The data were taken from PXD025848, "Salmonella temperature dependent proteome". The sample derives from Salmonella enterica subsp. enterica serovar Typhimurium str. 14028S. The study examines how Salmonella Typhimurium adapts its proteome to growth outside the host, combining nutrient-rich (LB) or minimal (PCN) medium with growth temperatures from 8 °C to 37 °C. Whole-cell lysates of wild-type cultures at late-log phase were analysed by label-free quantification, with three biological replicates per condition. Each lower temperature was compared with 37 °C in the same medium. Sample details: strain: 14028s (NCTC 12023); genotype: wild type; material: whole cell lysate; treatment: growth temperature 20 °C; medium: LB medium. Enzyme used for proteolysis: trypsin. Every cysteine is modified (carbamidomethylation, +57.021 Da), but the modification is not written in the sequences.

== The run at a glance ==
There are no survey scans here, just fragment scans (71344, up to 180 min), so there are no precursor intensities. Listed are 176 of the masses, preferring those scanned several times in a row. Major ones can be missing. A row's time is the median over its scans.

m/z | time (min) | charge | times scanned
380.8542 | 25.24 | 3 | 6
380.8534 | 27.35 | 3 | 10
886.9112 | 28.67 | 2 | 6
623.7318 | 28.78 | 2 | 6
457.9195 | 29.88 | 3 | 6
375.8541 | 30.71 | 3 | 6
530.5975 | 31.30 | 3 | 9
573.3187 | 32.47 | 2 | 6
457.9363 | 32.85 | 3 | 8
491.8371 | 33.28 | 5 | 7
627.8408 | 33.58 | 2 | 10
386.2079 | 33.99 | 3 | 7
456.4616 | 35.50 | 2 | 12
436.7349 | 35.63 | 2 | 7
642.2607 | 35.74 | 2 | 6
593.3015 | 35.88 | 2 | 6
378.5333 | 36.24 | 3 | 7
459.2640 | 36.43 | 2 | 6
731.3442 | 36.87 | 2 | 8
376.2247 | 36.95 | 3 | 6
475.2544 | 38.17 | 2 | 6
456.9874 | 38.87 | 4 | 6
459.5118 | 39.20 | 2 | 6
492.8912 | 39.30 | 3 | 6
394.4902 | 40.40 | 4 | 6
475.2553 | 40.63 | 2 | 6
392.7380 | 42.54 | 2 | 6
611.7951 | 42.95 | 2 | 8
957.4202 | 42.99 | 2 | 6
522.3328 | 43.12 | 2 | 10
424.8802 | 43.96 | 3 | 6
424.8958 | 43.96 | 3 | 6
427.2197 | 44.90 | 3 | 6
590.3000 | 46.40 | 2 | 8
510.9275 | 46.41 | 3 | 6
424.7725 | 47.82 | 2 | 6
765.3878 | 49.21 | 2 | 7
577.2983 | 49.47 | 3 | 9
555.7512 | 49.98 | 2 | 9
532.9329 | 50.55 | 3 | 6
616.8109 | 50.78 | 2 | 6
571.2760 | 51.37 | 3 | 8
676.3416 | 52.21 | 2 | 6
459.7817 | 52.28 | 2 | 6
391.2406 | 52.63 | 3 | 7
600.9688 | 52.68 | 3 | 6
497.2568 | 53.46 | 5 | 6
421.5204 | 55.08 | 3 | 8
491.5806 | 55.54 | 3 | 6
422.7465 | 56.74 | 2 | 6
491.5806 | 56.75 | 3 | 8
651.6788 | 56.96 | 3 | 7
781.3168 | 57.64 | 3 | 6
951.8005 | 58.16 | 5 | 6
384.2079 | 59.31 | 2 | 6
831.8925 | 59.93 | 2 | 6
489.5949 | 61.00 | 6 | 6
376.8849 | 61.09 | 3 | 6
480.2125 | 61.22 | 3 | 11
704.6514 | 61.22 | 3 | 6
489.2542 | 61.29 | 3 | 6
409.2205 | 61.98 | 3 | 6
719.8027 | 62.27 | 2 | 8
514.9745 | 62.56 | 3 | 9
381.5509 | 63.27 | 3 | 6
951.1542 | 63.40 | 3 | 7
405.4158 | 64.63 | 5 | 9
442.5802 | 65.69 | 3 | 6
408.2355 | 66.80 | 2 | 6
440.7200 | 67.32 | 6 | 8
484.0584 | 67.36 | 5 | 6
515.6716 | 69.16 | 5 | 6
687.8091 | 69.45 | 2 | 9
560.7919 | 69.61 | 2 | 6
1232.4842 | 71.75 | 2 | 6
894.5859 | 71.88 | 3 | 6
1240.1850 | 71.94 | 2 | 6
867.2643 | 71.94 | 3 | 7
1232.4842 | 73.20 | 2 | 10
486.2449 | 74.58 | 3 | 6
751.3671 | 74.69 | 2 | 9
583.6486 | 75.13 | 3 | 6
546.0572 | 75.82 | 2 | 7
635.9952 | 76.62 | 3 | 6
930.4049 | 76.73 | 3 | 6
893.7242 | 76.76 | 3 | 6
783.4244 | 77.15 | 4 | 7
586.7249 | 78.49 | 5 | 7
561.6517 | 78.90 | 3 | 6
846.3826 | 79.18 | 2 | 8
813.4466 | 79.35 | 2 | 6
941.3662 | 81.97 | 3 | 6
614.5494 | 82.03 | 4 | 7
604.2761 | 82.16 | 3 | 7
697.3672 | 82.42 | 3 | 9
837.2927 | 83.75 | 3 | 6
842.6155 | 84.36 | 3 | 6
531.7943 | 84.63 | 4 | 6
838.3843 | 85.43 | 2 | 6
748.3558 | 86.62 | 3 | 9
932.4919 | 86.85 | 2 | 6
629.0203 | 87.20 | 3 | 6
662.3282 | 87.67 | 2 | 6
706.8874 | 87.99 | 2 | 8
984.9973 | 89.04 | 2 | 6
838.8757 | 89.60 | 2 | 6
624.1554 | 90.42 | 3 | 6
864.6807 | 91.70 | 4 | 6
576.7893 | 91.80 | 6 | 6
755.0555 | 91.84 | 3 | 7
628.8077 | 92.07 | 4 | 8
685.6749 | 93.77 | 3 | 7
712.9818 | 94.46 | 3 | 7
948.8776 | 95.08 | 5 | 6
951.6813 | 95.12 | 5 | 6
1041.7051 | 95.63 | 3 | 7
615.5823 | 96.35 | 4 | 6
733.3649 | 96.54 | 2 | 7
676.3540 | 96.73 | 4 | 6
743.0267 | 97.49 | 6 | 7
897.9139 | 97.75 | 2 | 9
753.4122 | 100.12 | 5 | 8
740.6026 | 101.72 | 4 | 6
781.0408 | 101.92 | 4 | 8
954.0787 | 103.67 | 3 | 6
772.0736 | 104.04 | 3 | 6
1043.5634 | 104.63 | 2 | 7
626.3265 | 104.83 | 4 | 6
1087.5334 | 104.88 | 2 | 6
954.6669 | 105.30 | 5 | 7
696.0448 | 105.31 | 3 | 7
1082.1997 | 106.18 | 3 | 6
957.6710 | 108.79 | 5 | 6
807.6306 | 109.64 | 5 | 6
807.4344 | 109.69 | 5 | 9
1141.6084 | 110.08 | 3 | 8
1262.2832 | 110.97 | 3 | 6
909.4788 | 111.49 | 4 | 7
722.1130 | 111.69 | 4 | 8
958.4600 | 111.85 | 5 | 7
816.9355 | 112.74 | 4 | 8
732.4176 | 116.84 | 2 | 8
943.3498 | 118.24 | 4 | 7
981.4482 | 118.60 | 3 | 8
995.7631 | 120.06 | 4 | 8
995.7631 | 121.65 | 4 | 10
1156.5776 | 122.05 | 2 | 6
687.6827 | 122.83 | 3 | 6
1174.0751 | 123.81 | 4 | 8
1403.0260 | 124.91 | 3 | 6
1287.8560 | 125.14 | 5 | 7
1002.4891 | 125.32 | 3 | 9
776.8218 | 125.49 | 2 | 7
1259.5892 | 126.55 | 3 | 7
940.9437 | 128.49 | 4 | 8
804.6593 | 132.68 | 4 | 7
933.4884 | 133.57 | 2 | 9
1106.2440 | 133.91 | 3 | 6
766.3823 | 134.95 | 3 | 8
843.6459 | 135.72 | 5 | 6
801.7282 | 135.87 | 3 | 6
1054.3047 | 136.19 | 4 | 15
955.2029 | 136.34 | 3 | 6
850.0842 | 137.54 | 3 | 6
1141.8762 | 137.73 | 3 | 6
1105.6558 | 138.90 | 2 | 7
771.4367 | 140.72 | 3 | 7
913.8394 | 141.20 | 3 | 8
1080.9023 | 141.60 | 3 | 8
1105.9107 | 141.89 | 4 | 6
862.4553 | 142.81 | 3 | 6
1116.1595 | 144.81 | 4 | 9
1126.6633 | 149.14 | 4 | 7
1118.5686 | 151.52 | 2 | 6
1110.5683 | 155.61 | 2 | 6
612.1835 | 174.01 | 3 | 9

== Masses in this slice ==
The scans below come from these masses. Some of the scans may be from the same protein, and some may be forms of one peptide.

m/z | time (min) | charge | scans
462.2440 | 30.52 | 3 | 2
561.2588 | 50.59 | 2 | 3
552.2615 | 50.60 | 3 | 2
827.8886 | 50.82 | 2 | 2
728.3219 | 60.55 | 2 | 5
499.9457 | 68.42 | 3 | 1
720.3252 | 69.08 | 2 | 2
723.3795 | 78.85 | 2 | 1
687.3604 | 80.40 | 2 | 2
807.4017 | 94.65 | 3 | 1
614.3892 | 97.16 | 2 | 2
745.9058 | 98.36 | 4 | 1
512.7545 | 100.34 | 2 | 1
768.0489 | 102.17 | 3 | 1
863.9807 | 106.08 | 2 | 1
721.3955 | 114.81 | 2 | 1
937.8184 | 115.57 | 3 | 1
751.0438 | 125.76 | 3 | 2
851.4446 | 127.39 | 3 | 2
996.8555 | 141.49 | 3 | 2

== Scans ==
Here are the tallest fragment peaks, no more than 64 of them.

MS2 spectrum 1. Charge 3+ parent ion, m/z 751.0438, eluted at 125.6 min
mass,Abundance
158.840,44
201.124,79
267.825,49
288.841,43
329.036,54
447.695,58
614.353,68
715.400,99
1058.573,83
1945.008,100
Peak identities: {"201.124": "a2", "614.353": "y6", "715.400": "y7", "1058.573": "y10"}
Suggested sequence: DLPESFYAQAATEITLADAPK
Probability: 60%
Close rivals: anything else 40%
From: Oxidoreductase (yhdH, A0A0F6B7G9), if the peptide is right

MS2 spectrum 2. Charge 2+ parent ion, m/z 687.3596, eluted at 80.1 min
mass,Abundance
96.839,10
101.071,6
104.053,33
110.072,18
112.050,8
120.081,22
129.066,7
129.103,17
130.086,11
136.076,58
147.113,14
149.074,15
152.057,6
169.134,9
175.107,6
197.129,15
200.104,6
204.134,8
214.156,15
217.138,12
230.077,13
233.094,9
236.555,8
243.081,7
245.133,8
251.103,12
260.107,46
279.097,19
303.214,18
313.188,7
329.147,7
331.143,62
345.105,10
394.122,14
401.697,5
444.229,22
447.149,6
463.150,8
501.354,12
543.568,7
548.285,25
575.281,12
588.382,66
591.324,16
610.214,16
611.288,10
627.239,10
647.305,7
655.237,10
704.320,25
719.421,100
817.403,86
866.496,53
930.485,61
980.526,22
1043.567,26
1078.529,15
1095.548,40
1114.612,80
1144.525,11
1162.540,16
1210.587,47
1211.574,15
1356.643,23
Peak identities: {"101.071": "Imm-Q", "104.053": "Imm-M", "129.103": "y1-H2O", "130.086": "y1-NH3", "147.113": "y1", "204.134": "y2", "243.081": "b2-NH3", "260.107": "b2", "313.188": "int. QAL", "331.143": "b3", "444.229": "b4", "575.281": "y5", "704.320": "y6", "817.403": "y7", "930.485": "y8", "1043.567": "y9", "1114.612": "y10", "1210.587": "b11-NH3"}
Suggested sequence: MQALILEQQDGK
Probability: 99%
From: Oxidoreductase (yhdH, A0A0F6B7G9)
Further peaks fit a co-eluting peptide: YDDNFMSVVRK, charge 2, m/z 687.33; its peaks: b2 279.097, y2 303.214, b3 394.122, y4 501.354, y5 588.382, b5 655.237, y6 719.421, y7 866.496

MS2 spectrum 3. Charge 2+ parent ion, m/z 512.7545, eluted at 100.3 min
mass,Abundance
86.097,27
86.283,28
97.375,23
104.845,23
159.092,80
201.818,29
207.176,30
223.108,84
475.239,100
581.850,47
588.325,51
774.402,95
Peak identities: {"86.097": "Imm-L/I", "159.092": "Imm-W", "223.108": "a2", "475.239": "y4", "588.325": "y5", "774.402": "y6"}
Suggested sequence: SYWLGGWR
Probability: 90%
From: Ribosome modulation factor (rmf, A0A0F6AZM9)

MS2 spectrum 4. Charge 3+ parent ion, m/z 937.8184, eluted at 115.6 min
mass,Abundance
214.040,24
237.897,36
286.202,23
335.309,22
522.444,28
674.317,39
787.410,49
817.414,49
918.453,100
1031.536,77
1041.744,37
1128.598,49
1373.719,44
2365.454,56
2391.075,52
Peak identities: {"674.317": "b6", "787.410": "b7", "817.414": "y8", "918.453": "y9", "1031.536": "y10", "1128.598": "b10"}
Suggested sequence: MKDDAIIILDPVNQDVITDGLNN(deam)GVK
Probability: 50%
Close rivals: MKDDAIIILDPVNQDVITDGLN(deam)NGVK 10%; anything else 40%
From: Aspartate-semialdehyde dehydrogenase (asd, P0A1F8), if the peptide is right

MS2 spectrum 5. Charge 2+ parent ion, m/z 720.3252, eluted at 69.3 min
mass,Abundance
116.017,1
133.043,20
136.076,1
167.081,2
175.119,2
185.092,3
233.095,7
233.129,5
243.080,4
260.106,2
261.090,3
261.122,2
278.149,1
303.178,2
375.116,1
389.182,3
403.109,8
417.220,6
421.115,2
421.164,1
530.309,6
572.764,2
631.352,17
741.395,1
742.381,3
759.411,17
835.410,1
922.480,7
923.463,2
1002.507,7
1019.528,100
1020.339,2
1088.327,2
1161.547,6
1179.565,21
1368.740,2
Peak identities: {"133.043": "Imm-C(cam)", "136.076": "Imm-Y", "175.119": "y1", "233.095": "a2", "233.129": "int. PY-CO", "243.080": "b2-H2O", "261.090": "b2", "261.122": "int. PY", "303.178": "y2", "389.182": "int. PYQ", "403.109": "b3-H2O", "417.220": "y3", "530.309": "y4", "631.352": "y5", "741.395": "y6-H2O", "742.381": "y6-NH3", "759.411": "y6", "922.480": "y7", "1002.507": "y8-NH3", "1019.528": "y8", "1161.547": "y9-H2O", "1179.565": "y9"}
Suggested sequence: EMCPYQTLNQR
Probability: 99%
From: Ribosome modulation factor (rmf, A0A0F6AZM9)

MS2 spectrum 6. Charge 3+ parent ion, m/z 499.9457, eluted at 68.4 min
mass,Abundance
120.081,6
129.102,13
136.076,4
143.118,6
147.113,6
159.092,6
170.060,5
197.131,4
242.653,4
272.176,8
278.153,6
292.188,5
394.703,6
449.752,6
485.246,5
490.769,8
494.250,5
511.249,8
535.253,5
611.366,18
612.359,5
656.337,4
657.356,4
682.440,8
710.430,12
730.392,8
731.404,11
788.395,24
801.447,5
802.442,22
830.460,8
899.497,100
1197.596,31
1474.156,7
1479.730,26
Peak identities: {"129.102": "y1-H2O", "147.113": "y1", "278.153": "y2", "394.703": "y8^2+", "535.253": "y5", "611.366": "b7", "682.440": "a8", "710.430": "b8", "788.395": "y8"}
Suggested sequence: AGGRAVVVPGVAADMK
Probability: 90%
From: Cytoplasmic protein (STM14_5332, A0A0F6BAW4)

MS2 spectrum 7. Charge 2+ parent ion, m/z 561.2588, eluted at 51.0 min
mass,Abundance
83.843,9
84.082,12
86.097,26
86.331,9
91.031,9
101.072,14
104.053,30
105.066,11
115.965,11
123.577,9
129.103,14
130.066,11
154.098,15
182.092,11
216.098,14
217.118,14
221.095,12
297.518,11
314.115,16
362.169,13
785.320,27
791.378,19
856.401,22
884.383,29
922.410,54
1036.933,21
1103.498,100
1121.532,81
Peak identities: {"101.072": "a1", "104.053": "Imm-M", "182.092": "b2-H2O", "221.095": "y2", "314.115": "b3-NH3", "785.320": "b7-NH3", "791.378": "y7", "884.383": "b8-NH3", "922.410": "y8"}
Suggested sequence: QAMEDRAVMA
Probability: 90%
From: Ribosome modulation factor (rmf, A0A0F6AZM9)

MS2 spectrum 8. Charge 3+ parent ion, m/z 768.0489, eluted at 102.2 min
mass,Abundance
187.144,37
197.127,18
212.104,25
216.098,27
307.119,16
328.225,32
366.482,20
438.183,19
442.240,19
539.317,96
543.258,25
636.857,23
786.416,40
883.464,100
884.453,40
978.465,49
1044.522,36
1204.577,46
Peak identities: {"216.098": "b2", "442.240": "y8^2+", "543.258": "int. PPYNA", "786.416": "y7", "883.464": "y8", "1204.577": "b10"}
Suggested sequence: SQLDAWREAFSQPPYNAPPK
Probability: 60%
Close rivals: anything else 40%
From: a variant or close relative of 4-hydroxyphenylacetate degradation bifunctional isomerase/decarboxylase (hpaG, A0A3S4F9D7), if the peptide is right

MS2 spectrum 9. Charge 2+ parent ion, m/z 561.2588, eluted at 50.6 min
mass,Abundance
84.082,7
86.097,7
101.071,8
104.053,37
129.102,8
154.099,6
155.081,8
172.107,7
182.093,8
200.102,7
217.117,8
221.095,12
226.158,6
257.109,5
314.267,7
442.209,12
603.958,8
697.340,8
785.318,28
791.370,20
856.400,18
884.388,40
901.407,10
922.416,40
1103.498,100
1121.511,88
The same precursor as scan 7 and at about the same time. The peaks in common include scan 7's y2, y7 and y8.
Peak identities: {"101.071": "a1", "104.053": "Imm-M", "172.107": "a2", "182.093": "b2-H2O", "200.102": "b2", "221.095": "y2", "442.209": "b8-H2O^2+", "785.318": "b7-NH3", "791.370": "y7", "884.388": "b8-NH3", "922.416": "y8", "1121.511": "parent"}
Suggested sequence: QAMEDRAVMA
Probability: 90%
From: Ribosome modulation factor (rmf, A0A0F6AZM9)

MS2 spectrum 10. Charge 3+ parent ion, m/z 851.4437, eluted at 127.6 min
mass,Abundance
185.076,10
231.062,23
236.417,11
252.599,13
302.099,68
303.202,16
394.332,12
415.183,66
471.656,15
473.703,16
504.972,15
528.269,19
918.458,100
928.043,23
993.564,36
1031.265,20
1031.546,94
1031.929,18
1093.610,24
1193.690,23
Peak identities: {"231.062": "b2", "302.099": "b3", "303.202": "y3", "415.183": "b4", "528.269": "b5", "918.458": "y9", "1031.546": "y10"}
Suggested sequence: DDAIIILDPVNQDVITDGLNN(deam)GVK
Probability: 75%
Close rivals: DDAIIILDPVNQDVITDGLN(deam)NGVK 10%; anything else 15%
From: Aspartate-semialdehyde dehydrogenase (asd, P0A1F8)

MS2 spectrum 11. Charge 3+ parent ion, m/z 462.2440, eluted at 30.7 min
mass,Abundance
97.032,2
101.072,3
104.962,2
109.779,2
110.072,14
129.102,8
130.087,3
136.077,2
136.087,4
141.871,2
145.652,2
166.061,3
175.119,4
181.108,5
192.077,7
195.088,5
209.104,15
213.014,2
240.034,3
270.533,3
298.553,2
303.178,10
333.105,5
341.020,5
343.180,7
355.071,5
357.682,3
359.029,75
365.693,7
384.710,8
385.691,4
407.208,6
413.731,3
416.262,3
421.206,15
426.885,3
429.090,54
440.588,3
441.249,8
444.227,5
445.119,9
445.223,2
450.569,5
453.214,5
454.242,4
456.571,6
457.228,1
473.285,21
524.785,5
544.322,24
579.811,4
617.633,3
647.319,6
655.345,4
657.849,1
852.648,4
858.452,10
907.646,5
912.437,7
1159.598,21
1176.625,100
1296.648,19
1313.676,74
Peak identities: {"101.072": "Imm-Q", "110.072": "Imm-H", "136.077": "Imm-Y", "175.119": "y1", "181.108": "a2", "209.104": "b2", "303.178": "y3", "416.262": "y4", "421.206": "b7^2+", "456.571": "parent-NH3^3+", "473.285": "y5", "524.785": "y10^2+", "544.322": "y6", "655.345": "y7-NH3", "912.437": "b8", "1159.598": "y11-NH3", "1176.625": "y11", "1296.648": "y12-NH3", "1313.676": "y12"}
Suggested sequence: AHQRGYQAGIAGR
Probability: 99%
From: Ribosome modulation factor (rmf, A0A0F6AZM9)

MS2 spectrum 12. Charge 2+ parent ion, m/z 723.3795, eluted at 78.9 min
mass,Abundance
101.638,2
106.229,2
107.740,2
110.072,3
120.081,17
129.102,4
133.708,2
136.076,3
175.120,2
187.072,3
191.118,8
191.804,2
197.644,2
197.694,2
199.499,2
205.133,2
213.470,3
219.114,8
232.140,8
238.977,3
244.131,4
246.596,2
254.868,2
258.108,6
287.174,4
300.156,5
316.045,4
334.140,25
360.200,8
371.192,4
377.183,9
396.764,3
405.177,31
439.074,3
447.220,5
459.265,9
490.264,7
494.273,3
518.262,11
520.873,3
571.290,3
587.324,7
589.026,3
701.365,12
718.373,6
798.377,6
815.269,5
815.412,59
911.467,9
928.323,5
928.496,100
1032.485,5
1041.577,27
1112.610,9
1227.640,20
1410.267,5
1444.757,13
Peak identities: {"120.081": "Imm-F", "175.120": "y1", "187.072": "int. AD", "191.118": "a2", "219.114": "b2", "232.140": "y2", "258.108": "int. ADA", "300.156": "int. DAI", "334.140": "b3", "360.200": "y3", "371.192": "int. ADAI", "377.183": "a4", "405.177": "b4", "459.265": "y4", "490.264": "a5", "518.262": "b5", "587.324": "y5", "701.365": "y6", "798.377": "y7-NH3", "815.412": "y7", "911.467": "y8-NH3", "928.496": "y8", "1041.577": "y9", "1112.610": "y10", "1227.640": "y11"}
Suggested sequence: FADAIINNQVQGR
Probability: 99%
From: Oxidoreductase (yhdH, A0A0F6B7G9)

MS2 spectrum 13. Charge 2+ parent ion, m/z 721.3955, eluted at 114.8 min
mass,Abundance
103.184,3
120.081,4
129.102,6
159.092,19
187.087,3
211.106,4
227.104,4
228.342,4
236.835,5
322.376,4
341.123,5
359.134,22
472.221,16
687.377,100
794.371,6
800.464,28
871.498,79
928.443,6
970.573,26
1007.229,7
Peak identities: {"159.092": "Imm-W", "341.123": "b3-H2O", "359.134": "b3", "472.221": "b4", "687.377": "y7", "800.464": "y8", "871.498": "y9", "970.573": "y10"}
Suggested sequence: GDWLVALPAGLSSR
Probability: 90%
From: Oxidoreductase (yhdH, A0A0F6B7G9)

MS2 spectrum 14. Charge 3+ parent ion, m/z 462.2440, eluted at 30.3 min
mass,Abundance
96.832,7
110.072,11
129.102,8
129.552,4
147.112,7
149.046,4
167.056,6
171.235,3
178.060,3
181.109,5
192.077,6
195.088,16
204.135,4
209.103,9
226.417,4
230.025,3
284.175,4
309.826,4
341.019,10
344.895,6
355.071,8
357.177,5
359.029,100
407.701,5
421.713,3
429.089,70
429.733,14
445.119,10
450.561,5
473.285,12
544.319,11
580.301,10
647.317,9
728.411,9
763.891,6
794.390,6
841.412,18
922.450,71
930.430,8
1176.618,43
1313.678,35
The same precursor as scan 11 and at about the same time. Recurring here: that scan's b2, y5, y6, y11 and y12.
Peak identities: {"110.072": "Imm-H", "181.109": "a2", "209.103": "b2", "357.177": "b6^2+", "473.285": "y5", "544.319": "y6", "580.301": "y11-NH3^2+", "841.412": "b7", "1176.618": "y11", "1313.678": "y12"}
Suggested sequence: AHQRGYQAGIAGR
Probability: 90%
From: Ribosome modulation factor (rmf, A0A0F6AZM9)

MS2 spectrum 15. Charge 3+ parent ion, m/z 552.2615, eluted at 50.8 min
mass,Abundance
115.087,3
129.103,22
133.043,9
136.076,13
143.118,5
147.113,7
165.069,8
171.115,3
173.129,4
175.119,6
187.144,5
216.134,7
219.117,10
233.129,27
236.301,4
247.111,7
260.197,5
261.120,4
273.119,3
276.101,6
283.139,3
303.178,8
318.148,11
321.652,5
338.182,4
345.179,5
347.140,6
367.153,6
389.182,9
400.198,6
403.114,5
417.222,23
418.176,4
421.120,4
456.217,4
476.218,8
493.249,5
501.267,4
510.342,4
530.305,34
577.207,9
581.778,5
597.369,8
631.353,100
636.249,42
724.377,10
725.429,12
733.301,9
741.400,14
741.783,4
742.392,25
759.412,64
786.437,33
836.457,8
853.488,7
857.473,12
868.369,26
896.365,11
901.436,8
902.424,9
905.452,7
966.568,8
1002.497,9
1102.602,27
Relative to scan 5, the neutral mass is about 215.13 Da heavier. Recurring here: that scan's y1, y2, y3, y4, y5 and y6. Shifted by that mass: scan 5's b2 to 476.218 (b4 here).
Peak identities: {"133.043": "Imm-C(cam)", "136.076": "Imm-Y", "175.119": "y1", "216.134": "b2", "303.178": "y2", "345.179": "b3", "367.153": "b6^2+", "389.182": "int. PYQ", "400.198": "y3-NH3", "403.114": "int. EMC-H2O", "417.222": "y3", "421.120": "int. EMC", "476.218": "b4", "501.267": "y8-H2O^2+", "530.305": "y4", "631.353": "y5", "636.249": "b5", "733.301": "b6", "741.400": "y6-H2O", "742.392": "y6-NH3", "759.412": "y6", "868.369": "a7", "896.365": "b7", "905.452": "y7-NH3", "1002.497": "y8-NH3"}
Suggested sequence: SKEMCPYQTLNQR
Probability: 99%
From: Ribosome modulation factor (rmf, A0A0F6AZM9)
Further peaks fit a co-eluting peptide: M(ox)QAASGQLQQSHLLK, charge 3, m/z 552.62; its peaks: y1 147.113, y2 260.197, b2 276.101, b3 347.140, b4 418.176, y4 510.342, y5 597.369, y6 725.429, y7 853.488, y8 966.568

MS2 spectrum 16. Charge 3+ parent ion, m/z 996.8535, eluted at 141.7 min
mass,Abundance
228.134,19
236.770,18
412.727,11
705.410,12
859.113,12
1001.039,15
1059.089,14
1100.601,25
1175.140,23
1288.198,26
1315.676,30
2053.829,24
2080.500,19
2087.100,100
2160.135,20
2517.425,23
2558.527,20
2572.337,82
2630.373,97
Peak identities: {"228.134": "b2", "705.410": "y12^2+", "1100.601": "y20^2+", "1315.676": "y24^2+", "2087.100": "y19", "2630.373": "y24"}
Suggested sequence: LNMGPEFLSAFTVGDQLLWGAAEPLRR
Probability: 60%
Close rivals: anything else 40%
From: Aspartate-semialdehyde dehydrogenase (asd, P0A1F8), if the peptide is right

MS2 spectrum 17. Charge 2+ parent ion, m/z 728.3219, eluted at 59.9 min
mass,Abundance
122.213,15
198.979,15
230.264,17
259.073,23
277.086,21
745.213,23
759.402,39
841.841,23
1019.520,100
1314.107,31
Compared with scan 5, this peptide measures about 15.99 Da heavier. Recurring here: scan 5's y6 and y8. Shifted by that mass: that scan's b2 to 277.086.
Peak identities: {"259.073": "b2-H2O", "277.086": "b2", "759.402": "y6", "1019.520": "y8"}
Suggested sequence: EM(ox)CPYQTLNQR
Probability: 90%
From: Ribosome modulation factor (rmf, A0A0F6AZM9)

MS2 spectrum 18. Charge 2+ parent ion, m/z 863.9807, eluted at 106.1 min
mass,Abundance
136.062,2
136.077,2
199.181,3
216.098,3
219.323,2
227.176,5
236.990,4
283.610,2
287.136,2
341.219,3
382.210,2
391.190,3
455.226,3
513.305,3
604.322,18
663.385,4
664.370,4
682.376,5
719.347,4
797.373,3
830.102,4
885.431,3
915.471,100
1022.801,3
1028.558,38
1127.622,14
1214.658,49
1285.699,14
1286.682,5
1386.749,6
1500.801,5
Peak identities: {"199.181": "a2", "216.098": "int. NT", "227.176": "b2", "287.136": "int. NTA", "341.219": "b3", "513.305": "b5", "604.322": "y5", "682.376": "b7-NH3", "719.347": "y6", "915.471": "y8", "1028.558": "y9", "1127.622": "y10", "1214.658": "y11", "1285.699": "y12", "1386.749": "y13", "1500.801": "y14"}
Suggested sequence: ILNTASVIPVDGLCVR
Probability: 99%
From: Aspartate-semialdehyde dehydrogenase (asd, P0A1F8)

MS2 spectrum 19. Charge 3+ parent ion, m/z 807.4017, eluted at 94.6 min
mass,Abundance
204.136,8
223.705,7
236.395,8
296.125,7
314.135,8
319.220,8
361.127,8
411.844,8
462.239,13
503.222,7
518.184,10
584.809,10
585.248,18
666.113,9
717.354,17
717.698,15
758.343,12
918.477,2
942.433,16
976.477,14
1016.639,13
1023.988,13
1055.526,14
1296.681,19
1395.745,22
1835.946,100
Peak identities: {"296.125": "int. DPT-H2O", "314.135": "int. DPT", "462.239": "y3", "584.809": "y9^2+", "585.248": "b6", "918.477": "y16^2+", "942.433": "y7", "1055.526": "y8", "1296.681": "y11", "1395.745": "y12", "1835.946": "y16"}
Suggested sequence: VGDPTDPNTQVGALISQQHWEK
Probability: 90%
From: 4-hydroxyphenylacetate degradation bifunctional isomerase/decarboxylase (hpaG, A0A3S4F9D7)

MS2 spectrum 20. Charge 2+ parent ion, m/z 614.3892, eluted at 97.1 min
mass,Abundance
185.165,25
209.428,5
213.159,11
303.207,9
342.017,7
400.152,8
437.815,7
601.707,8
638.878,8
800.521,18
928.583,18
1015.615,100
Peak identities: {"185.165": "a2", "213.159": "b2", "303.207": "y3", "800.521": "y8", "928.583": "y10", "1015.615": "y11"}
Suggested sequence: VLSGATVALIVGK
Probability: 90%
From: 4-hydroxyphenylacetate degradation bifunctional isomerase/decarboxylase (hpaG, A0A3S4F9D7)

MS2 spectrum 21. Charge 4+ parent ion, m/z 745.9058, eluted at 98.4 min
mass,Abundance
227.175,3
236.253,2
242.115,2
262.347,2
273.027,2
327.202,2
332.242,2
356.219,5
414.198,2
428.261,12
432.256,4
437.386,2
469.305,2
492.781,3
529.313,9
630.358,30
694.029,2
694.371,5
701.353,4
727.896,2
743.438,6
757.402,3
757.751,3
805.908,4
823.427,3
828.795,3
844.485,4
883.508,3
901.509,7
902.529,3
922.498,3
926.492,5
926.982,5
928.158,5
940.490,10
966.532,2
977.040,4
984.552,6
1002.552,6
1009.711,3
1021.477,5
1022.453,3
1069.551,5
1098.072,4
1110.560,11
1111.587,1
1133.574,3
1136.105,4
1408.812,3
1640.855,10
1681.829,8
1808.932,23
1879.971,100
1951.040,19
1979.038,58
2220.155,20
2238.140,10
Peak identities: {"428.261": "y4", "492.781": "y10-H2O^2+", "529.313": "y5", "630.358": "y6", "694.029": "b19^3+", "743.438": "y7", "844.485": "y8", "883.508": "y9-H2O", "901.509": "y9", "928.158": "y26^3+", "940.490": "b17^2+", "977.040": "y19-H2O^2+", "984.552": "y10-H2O", "1002.552": "y10", "1110.560": "b21-H2O^2+", "1640.855": "b14", "1808.932": "b16", "1879.971": "b17", "1951.040": "a18", "1979.038": "b18", "2220.155": "b21-H2O", "2238.140": "b21"}
Suggested sequence: VVPNDRDITMRELTPAAVTGTLTTPVGR
Probability: 90%
From: Aspartate-semialdehyde dehydrogenase (asd, P0A1F8)

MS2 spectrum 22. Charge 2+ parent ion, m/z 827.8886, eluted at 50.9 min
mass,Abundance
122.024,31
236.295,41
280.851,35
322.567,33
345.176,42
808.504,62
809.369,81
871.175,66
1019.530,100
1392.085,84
Peak identities: {"345.176": "b3", "1019.530": "y8"}
Suggested sequence: SKEMCPYQTLNQR
Probability: 60%
Close rivals: anything else 40%
From: Ribosome modulation factor (rmf, A0A0F6AZM9), if the peptide is right

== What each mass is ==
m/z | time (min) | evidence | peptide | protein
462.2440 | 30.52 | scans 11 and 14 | AHQRGYQAGIAGR | rmf
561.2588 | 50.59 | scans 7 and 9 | QAMEDRAVMA | rmf
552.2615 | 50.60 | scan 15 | SKEMCPYQTLNQR | rmf
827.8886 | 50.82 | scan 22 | SKEMCPYQTLNQR (uncertain) | rmf, if the peptide is right
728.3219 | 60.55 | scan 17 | EM(ox)CPYQTLNQR | rmf
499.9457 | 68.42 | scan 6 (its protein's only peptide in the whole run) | AGGRAVVVPGVAADMK | Cytoplasmic protein (A0A0F6BAW4) (rests on one peptide)
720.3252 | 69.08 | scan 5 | EMCPYQTLNQR | rmf
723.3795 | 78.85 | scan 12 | FADAIINNQVQGR | yhdH
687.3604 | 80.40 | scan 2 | MQALILEQQDGK | yhdH
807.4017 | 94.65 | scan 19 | VGDPTDPNTQVGALISQQHWEK | hpaG
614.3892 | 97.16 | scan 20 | VLSGATVALIVGK | hpaG
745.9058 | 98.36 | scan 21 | VVPNDRDITMRELTPAAVTGTLTTPVGR | asd
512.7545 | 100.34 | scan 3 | SYWLGGWR | rmf
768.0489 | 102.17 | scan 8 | SQLDAWREAFSQPPYNAPPK (uncertain) | a variant or close relative of hpaG, if the peptide is right
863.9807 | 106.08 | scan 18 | ILNTASVIPVDGLCVR | asd
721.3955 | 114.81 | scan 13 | GDWLVALPAGLSSR | yhdH
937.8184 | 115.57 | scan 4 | MKDDAIIILDPVNQDVITDGLNN(deam)GVK (uncertain) | asd, if the peptide is right
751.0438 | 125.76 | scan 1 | DLPESFYAQAATEITLADAPK (uncertain) | yhdH, if the peptide is right
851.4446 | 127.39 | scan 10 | DDAIIILDPVNQDVITDGLNN(deam)GVK (uncertain) | asd
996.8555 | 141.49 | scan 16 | LNMGPEFLSAFTVGDQLLWGAAEPLRR (uncertain) | asd, if the peptide is right

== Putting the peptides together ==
- Scans 2, 12 and 13: 3 peptides of Oxidoreductase (yhdH, A0A0F6B7G9). These scans cover residues 1-12, 106-119 and 306-318 of its 324 residues. Scan 1 may belong here too.
- Scans 3, 5, 7, 9, 11, 14, 15 and 17: 5 peptides of Ribosome modulation factor (rmf, A0A0F6AZM9). These scans cover residues 12-55 of its 55 residues. Scan 22 may belong here too.
- Scans 10, 18 and 21: 3 peptides of Aspartate-semialdehyde dehydrogenase (asd, P0A1F8). These scans cover residues 106-129, 253-268 and 305-332 of its 368 residues. Scans 4 and 16 may belong here too.
- Scans 19 and 20: 2 peptides of 4-hydroxyphenylacetate degradation bifunctional isomerase/decarboxylase (hpaG, A0A3S4F9D7). These scans cover residues 60-72 and 736-757 of its 766 residues. Scan 8 may belong here too.